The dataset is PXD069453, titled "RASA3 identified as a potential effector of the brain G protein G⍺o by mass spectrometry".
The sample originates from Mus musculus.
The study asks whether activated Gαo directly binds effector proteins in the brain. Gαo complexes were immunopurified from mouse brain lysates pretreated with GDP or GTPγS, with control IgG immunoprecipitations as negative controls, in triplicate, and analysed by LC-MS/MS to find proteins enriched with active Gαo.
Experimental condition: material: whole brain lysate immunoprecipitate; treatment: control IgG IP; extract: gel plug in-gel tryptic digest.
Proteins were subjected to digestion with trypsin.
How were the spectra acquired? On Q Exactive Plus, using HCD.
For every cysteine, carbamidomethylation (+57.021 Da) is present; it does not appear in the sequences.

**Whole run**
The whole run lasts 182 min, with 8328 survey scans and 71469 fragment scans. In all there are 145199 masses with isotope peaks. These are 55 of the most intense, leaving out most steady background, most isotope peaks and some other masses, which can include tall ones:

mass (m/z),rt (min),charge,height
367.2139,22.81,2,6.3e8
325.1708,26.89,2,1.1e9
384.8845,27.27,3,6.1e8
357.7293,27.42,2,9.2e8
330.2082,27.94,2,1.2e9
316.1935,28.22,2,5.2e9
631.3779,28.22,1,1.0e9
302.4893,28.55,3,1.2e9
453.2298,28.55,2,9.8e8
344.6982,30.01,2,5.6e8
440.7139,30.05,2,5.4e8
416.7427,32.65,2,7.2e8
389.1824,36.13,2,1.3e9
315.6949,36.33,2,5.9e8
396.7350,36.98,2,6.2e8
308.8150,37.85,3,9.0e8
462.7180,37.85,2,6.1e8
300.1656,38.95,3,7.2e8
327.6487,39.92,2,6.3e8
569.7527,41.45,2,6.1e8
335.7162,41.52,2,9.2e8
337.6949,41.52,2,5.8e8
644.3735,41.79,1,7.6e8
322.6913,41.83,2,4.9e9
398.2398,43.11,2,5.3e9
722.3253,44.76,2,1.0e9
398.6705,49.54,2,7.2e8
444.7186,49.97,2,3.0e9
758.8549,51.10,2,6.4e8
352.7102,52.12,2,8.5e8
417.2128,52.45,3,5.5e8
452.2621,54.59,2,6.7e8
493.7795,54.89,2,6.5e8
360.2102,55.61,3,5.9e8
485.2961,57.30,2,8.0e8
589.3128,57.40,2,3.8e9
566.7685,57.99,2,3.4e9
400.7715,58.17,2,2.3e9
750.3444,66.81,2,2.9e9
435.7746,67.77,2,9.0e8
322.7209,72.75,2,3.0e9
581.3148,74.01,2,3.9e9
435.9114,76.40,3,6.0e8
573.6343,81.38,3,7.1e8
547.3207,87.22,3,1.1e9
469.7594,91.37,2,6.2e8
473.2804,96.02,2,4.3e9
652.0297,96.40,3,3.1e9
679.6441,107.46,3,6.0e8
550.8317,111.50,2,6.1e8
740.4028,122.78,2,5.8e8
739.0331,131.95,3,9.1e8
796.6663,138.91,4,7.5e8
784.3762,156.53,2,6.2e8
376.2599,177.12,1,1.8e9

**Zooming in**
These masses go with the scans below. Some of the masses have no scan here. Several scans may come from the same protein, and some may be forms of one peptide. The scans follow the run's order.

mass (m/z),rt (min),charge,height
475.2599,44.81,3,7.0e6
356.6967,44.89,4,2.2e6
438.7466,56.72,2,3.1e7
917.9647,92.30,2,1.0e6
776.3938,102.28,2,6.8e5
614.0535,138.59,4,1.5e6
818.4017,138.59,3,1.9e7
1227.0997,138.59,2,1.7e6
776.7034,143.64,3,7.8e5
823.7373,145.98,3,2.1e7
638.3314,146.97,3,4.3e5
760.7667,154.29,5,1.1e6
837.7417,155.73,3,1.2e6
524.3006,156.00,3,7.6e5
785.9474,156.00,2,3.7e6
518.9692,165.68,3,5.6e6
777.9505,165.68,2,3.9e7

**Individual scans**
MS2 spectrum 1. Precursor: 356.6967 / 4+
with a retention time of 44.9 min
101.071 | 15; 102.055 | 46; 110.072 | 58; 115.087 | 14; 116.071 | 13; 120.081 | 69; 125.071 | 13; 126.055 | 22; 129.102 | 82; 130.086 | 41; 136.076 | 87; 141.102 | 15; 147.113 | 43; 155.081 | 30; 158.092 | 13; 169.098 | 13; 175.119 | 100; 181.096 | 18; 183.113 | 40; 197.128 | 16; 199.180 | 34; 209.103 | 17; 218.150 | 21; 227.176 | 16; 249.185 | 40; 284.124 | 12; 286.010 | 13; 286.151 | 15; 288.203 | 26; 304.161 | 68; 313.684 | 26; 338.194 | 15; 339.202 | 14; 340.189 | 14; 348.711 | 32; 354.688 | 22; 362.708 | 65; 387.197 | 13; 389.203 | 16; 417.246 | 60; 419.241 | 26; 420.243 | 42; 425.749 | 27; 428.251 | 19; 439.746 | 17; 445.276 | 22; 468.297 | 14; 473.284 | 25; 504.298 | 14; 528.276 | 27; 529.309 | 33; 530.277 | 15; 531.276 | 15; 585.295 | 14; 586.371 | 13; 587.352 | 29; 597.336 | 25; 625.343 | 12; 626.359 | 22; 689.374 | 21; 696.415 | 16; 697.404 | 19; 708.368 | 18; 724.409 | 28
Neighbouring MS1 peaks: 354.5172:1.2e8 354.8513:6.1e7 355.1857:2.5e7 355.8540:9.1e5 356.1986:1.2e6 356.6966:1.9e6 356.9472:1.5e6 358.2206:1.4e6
Assignments: [(102.055, "immonium E"), (158.092, "y1-NH3"), (175.119, "y1"), (284.124, "int. EPG"), (286.151, "y2-H2O"), (304.161, "y2"), (362.708, "b7++"), (417.246, "y3"), (439.746, "b9++"), (528.276, "y4-H2O"), (585.295, "y5-H2O"), (625.343, "b6"), (696.415, "a7"), (724.409, "b7")]
Match: GRKEPGVPGELER 0.99
Source protein: a variant or close relative of Myosin-14 (Myh14, Q6URW6)

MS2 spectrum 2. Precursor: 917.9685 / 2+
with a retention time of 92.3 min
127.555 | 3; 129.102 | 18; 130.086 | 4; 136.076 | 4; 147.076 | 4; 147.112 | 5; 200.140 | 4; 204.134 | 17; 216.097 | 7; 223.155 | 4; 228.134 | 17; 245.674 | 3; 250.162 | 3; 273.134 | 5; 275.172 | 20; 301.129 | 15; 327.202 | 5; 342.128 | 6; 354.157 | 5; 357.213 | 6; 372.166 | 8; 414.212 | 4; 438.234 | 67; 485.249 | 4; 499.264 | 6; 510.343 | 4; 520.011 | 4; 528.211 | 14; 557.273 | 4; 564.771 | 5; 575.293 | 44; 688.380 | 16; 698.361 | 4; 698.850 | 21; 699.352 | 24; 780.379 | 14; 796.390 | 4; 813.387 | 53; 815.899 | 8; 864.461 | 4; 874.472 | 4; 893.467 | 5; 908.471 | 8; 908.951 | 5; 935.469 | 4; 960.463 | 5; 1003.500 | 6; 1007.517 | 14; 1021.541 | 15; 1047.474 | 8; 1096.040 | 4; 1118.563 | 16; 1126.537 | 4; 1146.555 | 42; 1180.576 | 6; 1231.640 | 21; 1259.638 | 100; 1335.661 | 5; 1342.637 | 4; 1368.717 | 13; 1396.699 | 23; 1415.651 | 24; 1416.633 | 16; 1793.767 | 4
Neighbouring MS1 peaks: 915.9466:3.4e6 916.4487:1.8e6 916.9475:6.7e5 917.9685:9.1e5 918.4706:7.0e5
Assignments: [(129.102, "y1-H2O"), (130.086, "y1-NH3"), (136.076, "immonium Y"), (147.112, "y1"), (200.140, "a2"), (204.134, "y2"), (228.134, "b2"), (273.134, "int. HY-CO"), (275.172, "y3"), (301.129, "int. HY"), (372.166, "int. HYA"), (414.212, "int. LHY"), (438.234, "y4"), (485.249, "int. LHYA"), (499.264, "b4"), (564.771, "b10-H2O++"), (575.293, "y5"), (688.380, "y6"), (698.361, "b6"), (698.850, "b12++"), (699.352, "b12++ isotope"), (780.379, "b13++"), (813.387, "b7"), (815.899, "b14++"), (874.472, "y8"), (908.471, "p-H2O++"), (908.951, "p-NH3++"), (960.463, "b8"), (1021.541, "y9"), (1047.474, "b9"), (1118.563, "y10-H2O"), (1146.555, "b10"), (1231.640, "a11"), (1259.638, "b11"), (1335.661, "y12"), (1396.699, "b12")]
Match: NLRDQADFSVLHYAGK with an M+1 precursor 0.99
Source protein: Myosin-14 (Myh14, Q6URW6)

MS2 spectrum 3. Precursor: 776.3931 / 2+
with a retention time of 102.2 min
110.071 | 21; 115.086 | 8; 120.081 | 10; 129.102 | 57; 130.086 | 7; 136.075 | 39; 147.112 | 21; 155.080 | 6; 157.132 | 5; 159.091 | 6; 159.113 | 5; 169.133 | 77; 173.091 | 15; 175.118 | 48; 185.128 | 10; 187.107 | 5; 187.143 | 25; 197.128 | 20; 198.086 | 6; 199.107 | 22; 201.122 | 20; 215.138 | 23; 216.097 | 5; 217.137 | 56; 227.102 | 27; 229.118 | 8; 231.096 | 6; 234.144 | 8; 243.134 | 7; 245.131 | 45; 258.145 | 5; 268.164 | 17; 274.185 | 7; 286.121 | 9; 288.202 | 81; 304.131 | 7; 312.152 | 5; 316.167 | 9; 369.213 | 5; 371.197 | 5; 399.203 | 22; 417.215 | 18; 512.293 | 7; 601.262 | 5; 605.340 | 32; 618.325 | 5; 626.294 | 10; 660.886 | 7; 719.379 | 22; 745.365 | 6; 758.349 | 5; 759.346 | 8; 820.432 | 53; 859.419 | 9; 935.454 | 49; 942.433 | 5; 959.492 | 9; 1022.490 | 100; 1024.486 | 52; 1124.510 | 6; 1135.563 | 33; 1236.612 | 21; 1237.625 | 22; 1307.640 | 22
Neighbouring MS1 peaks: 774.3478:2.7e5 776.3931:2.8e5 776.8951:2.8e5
Assignments: [(120.081, "immonium F"), (155.080, "int. AT-H2O"), (173.091, "int. AT"), (175.118, "y1"), (187.143, "int. TL-CO"), (197.128, "int. TL-H2O"), (198.086, "int. TN-H2O"), (201.122, "int. LS"), (215.138, "int. TL"), (216.097, "int. TN"), (217.137, "a2"), (245.131, "b2"), (274.185, "y2"), (286.121, "int. MAT-H2O"), (304.131, "int. MAT"), (316.167, "b3"), (399.203, "b4-H2O"), (417.215, "b4"), (512.293, "b5-H2O"), (605.340, "y5"), (719.379, "y6"), (820.432, "y7"), (935.454, "y8"), (1022.490, "y9"), (1135.563, "y10"), (1236.612, "y11"), (1237.625, "y11 isotope"), (1307.640, "y12")]
Match: LMATLSN[Deamidated]TNPSFVR 0.99
Source protein: Myosin-14 (Myh14, Q6URW6)

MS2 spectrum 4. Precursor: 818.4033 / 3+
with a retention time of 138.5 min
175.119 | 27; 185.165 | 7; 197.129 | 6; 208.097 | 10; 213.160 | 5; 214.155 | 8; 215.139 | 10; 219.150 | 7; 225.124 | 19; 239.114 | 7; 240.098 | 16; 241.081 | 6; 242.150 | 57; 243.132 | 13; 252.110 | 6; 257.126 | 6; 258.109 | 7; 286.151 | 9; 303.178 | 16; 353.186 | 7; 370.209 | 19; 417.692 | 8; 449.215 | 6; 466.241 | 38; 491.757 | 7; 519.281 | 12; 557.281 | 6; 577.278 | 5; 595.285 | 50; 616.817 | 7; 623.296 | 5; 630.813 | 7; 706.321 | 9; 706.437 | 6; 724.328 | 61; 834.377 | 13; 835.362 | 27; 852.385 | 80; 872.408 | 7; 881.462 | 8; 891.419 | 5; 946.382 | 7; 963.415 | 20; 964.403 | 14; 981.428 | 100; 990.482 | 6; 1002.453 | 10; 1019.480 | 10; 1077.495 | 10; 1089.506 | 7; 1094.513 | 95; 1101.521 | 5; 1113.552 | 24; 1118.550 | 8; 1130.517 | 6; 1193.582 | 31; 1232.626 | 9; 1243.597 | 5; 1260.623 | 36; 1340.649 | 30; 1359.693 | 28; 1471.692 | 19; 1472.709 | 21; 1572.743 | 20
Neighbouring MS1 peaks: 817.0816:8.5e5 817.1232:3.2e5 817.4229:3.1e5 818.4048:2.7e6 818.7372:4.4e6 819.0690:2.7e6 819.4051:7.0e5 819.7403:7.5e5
Assignments: [(175.119, "y1"), (185.165, "int. VL-CO"), (213.160, "int. VL"), (214.155, "a2"), (215.139, "int. LE-CO"), (225.124, "b2-NH3"), (239.114, "int. HT"), (240.098, "int. EQ-H2O"), (242.150, "b2"), (243.132, "int. LE"), (252.110, "int. NH"), (257.126, "int. QQ"), (258.109, "int. EQ"), (286.151, "y2-NH3"), (303.178, "y2"), (353.186, "b3-NH3"), (370.209, "b3"), (417.692, "y6-H2O++"), (449.215, "y3-NH3"), (466.241, "y3"), (491.757, "b8++"), (557.281, "b9++"), (577.278, "y4-H2O"), (595.285, "y4"), (630.813, "b10++"), (706.321, "y5-H2O"), (724.328, "y5"), (834.377, "y6-H2O"), (835.362, "y6-NH3"), (852.385, "y6"), (881.462, "b7"), (963.415, "y7-H2O"), (964.403, "y7-NH3"), (981.428, "y7"), (1077.495, "y8-NH3"), (1094.513, "y8"), (1113.552, "b9"), (1193.582, "y9"), (1232.626, "a10"), (1243.597, "b10-NH3"), (1260.623, "b10"), (1340.649, "y10"), (1359.693, "b11"), (1471.692, "y11"), (1572.743, "y12")]
Match: LQQLFNHTMFVLEQEEYQR 0.99
Source protein: Myosin-14 (Myh14, Q6URW6)

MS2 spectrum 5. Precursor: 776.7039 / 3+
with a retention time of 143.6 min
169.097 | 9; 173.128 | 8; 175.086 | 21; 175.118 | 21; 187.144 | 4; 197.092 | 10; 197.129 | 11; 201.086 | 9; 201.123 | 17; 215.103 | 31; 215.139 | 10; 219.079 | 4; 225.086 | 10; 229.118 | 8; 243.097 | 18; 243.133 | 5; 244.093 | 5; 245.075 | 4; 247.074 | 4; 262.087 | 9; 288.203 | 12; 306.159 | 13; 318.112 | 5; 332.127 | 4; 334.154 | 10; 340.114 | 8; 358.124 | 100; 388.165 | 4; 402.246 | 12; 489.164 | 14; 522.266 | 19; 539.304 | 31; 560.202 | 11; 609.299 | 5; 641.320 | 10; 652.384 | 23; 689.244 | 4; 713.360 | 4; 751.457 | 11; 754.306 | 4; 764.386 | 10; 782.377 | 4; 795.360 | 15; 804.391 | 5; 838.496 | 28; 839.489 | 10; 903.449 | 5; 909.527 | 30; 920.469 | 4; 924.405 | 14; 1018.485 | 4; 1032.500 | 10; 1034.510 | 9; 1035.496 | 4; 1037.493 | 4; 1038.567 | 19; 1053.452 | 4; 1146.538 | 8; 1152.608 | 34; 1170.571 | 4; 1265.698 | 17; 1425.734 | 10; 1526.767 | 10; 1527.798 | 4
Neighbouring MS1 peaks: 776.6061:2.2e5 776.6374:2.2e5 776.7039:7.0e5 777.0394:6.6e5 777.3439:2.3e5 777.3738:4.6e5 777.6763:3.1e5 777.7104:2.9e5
Assignments: [(175.118, "y1"), (187.144, "int. LT-CO"), (197.129, "int. LT-H2O"), (201.086, "int. AE"), (215.103, "a2"), (215.139, "int. LT"), (219.079, "int. DM-CO"), (225.086, "b2-H2O"), (243.097, "b2"), (243.133, "int. EL"), (244.093, "int. NE"), (245.075, "int. ED"), (247.074, "int. DM"), (262.087, "int. TC"), (288.203, "y2"), (318.112, "int. DMA"), (332.127, "int. MAE"), (340.114, "b3-H2O"), (358.124, "b3"), (388.165, "int. CLN"), (402.246, "y3"), (489.164, "b4"), (539.304, "y4"), (560.202, "b5"), (652.384, "y5"), (689.244, "b6"), (713.360, "y12++"), (751.457, "y6"), (838.496, "y7"), (909.527, "y8"), (920.469, "y16++"), (1038.567, "y9"), (1152.608, "y10"), (1265.698, "y11"), (1425.734, "y12"), (1526.767, "y13")]
Match: [Acetyl]-AEDMAELTCLNEASVLHNLR 0.85
Source protein: Myosin-14 (Myh14, Q6URW6)

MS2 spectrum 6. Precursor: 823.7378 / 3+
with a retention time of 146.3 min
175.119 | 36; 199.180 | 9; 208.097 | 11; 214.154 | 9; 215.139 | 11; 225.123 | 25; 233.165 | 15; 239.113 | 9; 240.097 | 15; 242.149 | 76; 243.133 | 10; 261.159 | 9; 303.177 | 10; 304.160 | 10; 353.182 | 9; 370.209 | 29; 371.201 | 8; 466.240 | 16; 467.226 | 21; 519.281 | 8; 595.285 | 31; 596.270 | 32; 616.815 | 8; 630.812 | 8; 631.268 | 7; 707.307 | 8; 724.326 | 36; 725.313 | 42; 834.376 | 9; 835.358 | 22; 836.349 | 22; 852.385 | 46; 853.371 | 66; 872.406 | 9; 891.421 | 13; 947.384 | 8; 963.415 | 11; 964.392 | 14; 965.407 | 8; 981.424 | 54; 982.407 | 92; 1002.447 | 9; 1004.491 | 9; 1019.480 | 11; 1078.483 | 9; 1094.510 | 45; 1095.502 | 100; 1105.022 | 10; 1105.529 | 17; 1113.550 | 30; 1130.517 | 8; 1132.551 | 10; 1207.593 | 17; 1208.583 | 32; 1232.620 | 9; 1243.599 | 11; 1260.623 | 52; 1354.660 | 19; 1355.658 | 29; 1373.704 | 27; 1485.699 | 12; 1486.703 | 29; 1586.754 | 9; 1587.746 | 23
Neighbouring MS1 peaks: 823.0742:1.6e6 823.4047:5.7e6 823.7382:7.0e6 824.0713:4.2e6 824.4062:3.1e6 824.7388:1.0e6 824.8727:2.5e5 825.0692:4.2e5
Relative to scan 4, this peptide measures about 16.00 Da heavier. Shared peaks include scan 4's y1, y2, y3, y4, y5, y6, y7 and y8.
Assignments: [(175.119, "y1"), (214.154, "a2"), (225.123, "b2-NH3"), (242.149, "b2"), (303.177, "y2"), (353.182, "b3-NH3"), (370.209, "b3"), (466.240, "y3"), (595.285, "y4"), (724.326, "y5"), (834.376, "y6-H2O"), (835.358, "y6-NH3"), (852.385, "y6"), (963.415, "y7-H2O"), (964.392, "y7-NH3"), (981.424, "y7"), (1094.510, "y8"), (1105.529, "y17-H2O++")]
Match: LQQLFNHTM[Oxidation]FVLEQEEYQR 0.99
Source protein: Myosin-14 (Myh14, Q6URW6)

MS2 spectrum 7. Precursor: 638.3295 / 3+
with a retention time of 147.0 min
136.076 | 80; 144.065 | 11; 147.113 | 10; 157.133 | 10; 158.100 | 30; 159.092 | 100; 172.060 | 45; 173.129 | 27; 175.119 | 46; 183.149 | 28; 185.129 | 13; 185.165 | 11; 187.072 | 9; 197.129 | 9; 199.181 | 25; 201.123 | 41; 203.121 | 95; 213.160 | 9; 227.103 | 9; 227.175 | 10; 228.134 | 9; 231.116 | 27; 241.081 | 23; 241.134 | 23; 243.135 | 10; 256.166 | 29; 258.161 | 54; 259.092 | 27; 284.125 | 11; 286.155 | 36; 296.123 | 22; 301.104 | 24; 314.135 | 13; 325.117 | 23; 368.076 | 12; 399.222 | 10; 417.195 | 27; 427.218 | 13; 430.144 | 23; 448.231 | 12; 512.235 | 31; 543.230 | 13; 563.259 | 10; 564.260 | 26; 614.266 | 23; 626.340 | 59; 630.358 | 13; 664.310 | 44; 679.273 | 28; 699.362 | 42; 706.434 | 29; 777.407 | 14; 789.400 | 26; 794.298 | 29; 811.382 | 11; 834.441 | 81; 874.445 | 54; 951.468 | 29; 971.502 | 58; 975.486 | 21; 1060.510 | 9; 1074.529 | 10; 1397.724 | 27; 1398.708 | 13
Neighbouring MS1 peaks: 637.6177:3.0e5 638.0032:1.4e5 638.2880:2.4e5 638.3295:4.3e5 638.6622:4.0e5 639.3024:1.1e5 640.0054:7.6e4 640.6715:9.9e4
Assignments: [(159.092, "immonium W"), (175.119, "y1"), (203.121, "a2"), (231.116, "b2"), (256.166, "int. AAL"), (296.123, "int. PSE-H2O"), (314.135, "int. PSE"), (417.195, "b3"), (427.218, "int. PSEL"), (630.358, "y6"), (699.362, "y13++"), (811.382, "b7-H2O"), (834.441, "y8"), (971.502, "y9"), (1397.724, "y13")]
Match: MVWVPSELHGFEAAALR 0.90
Source protein: Myosin-14 (Myh14, Q6URW6)

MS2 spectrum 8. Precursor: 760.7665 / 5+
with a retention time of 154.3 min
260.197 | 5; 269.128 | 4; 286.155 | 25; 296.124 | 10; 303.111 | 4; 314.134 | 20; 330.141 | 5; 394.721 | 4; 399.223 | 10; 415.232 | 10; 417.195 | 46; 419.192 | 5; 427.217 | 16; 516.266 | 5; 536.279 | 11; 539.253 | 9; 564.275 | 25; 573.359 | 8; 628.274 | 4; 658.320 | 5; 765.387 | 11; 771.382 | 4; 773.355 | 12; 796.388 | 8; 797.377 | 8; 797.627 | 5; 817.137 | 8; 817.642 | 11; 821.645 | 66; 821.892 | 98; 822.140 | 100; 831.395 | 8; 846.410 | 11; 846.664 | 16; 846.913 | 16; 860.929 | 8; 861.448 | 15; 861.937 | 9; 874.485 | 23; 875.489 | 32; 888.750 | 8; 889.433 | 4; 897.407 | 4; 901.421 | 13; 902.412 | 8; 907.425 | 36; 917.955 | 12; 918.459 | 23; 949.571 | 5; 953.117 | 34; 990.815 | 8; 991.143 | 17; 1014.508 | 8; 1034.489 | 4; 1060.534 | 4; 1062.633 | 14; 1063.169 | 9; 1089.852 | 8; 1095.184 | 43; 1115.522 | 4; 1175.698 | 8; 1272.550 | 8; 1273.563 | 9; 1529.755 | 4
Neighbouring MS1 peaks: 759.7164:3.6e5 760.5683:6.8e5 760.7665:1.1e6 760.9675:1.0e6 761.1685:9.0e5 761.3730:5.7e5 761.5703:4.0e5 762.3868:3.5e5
Assignments: [(296.124, "int. PSE-H2O"), (314.134, "int. PSE"), (394.721, "y7++"), (417.195, "b3"), (419.192, "int. FEAA"), (427.217, "int. PSEL"), (516.266, "b4"), (564.275, "int. PSELH"), (658.320, "y6-NH3"), (796.388, "y22+++"), (821.892, "y15-H2O++"), (860.929, "b16-H2O++"), (907.425, "y25+++"), (953.117, "y26+++"), (990.815, "y27+++"), (991.143, "y27+++ isotope"), (1095.184, "y30+++")]
Match: MVWVPSELHGFEAAALRDEGEEEAEVELAESGRR with an M+1 precursor 0.35
Source protein: Myosin-14 (Myh14, Q6URW6), if the peptide is right

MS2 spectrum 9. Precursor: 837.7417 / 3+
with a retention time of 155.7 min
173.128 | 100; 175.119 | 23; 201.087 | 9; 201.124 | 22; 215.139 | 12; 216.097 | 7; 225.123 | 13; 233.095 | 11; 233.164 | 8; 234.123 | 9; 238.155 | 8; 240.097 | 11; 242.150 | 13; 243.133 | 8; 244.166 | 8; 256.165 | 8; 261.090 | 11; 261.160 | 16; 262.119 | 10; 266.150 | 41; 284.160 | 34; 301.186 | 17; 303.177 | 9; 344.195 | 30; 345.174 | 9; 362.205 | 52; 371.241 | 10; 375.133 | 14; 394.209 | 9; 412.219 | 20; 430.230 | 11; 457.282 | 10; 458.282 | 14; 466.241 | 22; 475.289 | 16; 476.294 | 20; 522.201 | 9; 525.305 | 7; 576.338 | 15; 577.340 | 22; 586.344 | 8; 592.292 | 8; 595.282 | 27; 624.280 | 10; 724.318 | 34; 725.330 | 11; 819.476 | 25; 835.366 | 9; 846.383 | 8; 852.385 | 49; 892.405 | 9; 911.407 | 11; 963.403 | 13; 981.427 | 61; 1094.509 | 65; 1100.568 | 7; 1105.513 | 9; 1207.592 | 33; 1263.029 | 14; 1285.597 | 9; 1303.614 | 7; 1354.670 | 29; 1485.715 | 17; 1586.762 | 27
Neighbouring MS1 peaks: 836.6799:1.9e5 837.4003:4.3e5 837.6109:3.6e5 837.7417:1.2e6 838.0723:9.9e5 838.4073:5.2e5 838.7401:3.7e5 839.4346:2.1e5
Relative to scan 6, this peptide measures about 42.01 Da heavier. Recurring here: scan 6's y1, y2, y3, y4, y5, y6, y7 and y8. Moved by the same mass: that scan's b2 to 284.160, b3 to 412.219.
Assignments: [(175.119, "y1"), (256.165, "a2"), (266.150, "b2-H2O"), (284.160, "b2"), (303.177, "y2"), (394.209, "b3-H2O"), (412.219, "b3"), (466.241, "y3"), (525.305, "b4"), (595.282, "y4"), (724.318, "y5"), (835.366, "y6-NH3"), (852.385, "y6"), (911.407, "y14-H2O++"), (981.427, "y7"), (1094.509, "y8"), (1105.513, "y17-H2O++")]
Match: [Acetyl]-LQQLFNHTM[Oxidation]FVLEQEEYQR 0.70
Source protein: Myosin-14 (Myh14, Q6URW6), if the peptide is right

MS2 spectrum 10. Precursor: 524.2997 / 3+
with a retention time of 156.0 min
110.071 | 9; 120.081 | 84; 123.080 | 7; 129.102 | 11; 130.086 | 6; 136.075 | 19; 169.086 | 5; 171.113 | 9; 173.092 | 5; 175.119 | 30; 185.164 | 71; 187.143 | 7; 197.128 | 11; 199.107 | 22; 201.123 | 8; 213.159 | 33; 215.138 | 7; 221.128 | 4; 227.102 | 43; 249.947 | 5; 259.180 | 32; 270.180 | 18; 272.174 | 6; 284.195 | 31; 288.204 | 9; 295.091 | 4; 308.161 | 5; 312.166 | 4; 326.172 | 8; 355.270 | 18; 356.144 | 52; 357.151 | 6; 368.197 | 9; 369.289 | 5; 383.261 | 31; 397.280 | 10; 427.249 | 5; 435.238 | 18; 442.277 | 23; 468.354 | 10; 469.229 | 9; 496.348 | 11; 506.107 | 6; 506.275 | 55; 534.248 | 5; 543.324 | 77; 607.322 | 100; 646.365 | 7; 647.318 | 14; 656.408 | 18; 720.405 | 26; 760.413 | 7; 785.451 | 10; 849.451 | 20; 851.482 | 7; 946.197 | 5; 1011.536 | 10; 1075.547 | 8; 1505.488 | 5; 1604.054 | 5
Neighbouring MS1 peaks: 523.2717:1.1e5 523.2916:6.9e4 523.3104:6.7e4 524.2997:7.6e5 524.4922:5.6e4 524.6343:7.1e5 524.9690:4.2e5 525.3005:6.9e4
Assignments: [(175.119, "y1"), (185.164, "a2"), (213.159, "b2"), (270.180, "b3"), (284.195, "int. LGL"), (288.204, "y2"), (355.270, "a4"), (356.144, "int. PEE"), (383.261, "b4"), (397.280, "int. LGLL"), (435.238, "y3"), (442.277, "y4-CH4SO"), (468.354, "a5"), (469.229, "int. LPEE"), (496.348, "b5"), (506.275, "y4"), (543.324, "y5-CH4SO"), (607.322, "y5"), (656.408, "y6-CH4SO"), (720.405, "y6"), (785.451, "y7-CH4SO"), (849.451, "y7"), (851.482, "b8"), (1075.547, "y9")]
Match: VLGLLPEEITAM[Oxidation]LR 0.99
Source protein: Myosin-14 (Myh14, Q6URW6)

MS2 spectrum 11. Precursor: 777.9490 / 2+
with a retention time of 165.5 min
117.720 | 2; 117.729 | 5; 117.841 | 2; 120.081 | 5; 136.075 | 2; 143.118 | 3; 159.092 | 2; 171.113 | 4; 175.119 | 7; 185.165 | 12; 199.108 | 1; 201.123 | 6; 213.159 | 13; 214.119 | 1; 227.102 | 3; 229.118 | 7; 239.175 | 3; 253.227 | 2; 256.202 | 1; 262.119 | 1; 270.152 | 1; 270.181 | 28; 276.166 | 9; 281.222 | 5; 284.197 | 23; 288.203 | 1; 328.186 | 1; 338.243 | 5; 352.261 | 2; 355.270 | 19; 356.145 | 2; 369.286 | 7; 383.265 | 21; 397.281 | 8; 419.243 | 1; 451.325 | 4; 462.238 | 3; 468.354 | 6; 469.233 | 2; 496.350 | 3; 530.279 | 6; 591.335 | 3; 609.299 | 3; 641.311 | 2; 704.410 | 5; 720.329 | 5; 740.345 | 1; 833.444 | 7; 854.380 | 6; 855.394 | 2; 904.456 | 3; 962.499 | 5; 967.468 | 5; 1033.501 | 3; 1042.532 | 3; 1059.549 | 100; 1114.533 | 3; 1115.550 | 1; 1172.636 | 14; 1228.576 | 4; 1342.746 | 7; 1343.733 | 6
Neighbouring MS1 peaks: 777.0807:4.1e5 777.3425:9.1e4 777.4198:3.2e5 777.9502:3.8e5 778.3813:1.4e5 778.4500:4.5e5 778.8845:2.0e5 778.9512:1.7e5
Against scan 10, this peptide measures about 15.99 Da lighter. Recurring here: that scan's b2, b3, b4, b5, y1 and y2. Shifted by that mass: scan 10's y3 to 419.243, y6 to 704.410, y9 to 1059.549.
Assignments: [(143.118, "int. LG-CO"), (171.113, "int. LG"), (175.119, "y1"), (185.165, "a2"), (199.108, "int. PE-CO"), (213.159, "b2"), (227.102, "int. PE"), (270.181, "b3"), (284.197, "int. LGL"), (288.203, "y2"), (355.270, "a4"), (356.145, "int. PEE"), (383.265, "b4"), (397.281, "int. LGLL"), (419.243, "y3"), (468.354, "a5"), (469.233, "int. LPEE"), (496.350, "b5"), (530.279, "y9++"), (641.311, "int. PEEITA"), (704.410, "y6"), (962.499, "y8"), (1042.532, "y9-NH3"), (1059.549, "y9"), (1172.636, "y10"), (1342.746, "y12")]
Match: VLGLLPEEITAMLR 0.99
Source protein: Myosin-14 (Myh14, Q6URW6)

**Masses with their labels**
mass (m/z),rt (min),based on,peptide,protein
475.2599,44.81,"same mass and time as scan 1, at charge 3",GRKEPGVPGELER,a variant or close relative of Myh14
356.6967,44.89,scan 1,GRKEPGVPGELER,a variant or close relative of Myh14
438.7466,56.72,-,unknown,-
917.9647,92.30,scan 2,NLRDQADFSVLHYAGK with an M+1 precursor,Myh14
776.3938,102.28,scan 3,LMATLSN[Deamidated]TNPSFVR,Myh14
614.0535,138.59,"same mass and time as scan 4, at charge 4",LQQLFNHTMFVLEQEEYQR,Myh14
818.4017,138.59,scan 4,LQQLFNHTMFVLEQEEYQR,Myh14
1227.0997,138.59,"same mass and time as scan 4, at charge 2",LQQLFNHTMFVLEQEEYQR,Myh14
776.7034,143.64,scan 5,[Acetyl]-AEDMAELTCLNEASVLHNLR,Myh14
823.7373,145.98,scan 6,LQQLFNHTM[Oxidation]FVLEQEEYQR,Myh14
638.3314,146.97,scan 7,MVWVPSELHGFEAAALR,Myh14
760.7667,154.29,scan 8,MVWVPSELHGFEAAALRDEGEEEAEVELAESGRR with an M+1 precursor (only a guess),"Myh14, if the peptide is right"
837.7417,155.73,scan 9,[Acetyl]-LQQLFNHTM[Oxidation]FVLEQEEYQR (uncertain),"Myh14, if the peptide is right"
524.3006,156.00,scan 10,VLGLLPEEITAM[Oxidation]LR,Myh14
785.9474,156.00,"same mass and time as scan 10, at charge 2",VLGLLPEEITAM[Oxidation]LR,Myh14
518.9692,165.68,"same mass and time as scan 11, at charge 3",VLGLLPEEITAMLR,Myh14
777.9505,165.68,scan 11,VLGLLPEEITAMLR,Myh14

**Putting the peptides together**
- Scans 1, 2, 3, 4, 5, 6, 7, 10 and 11: 7 peptides of Myosin-14 (Myh14, Q6URW6) or of its close relatives. Scans 8 and 9 may belong here too.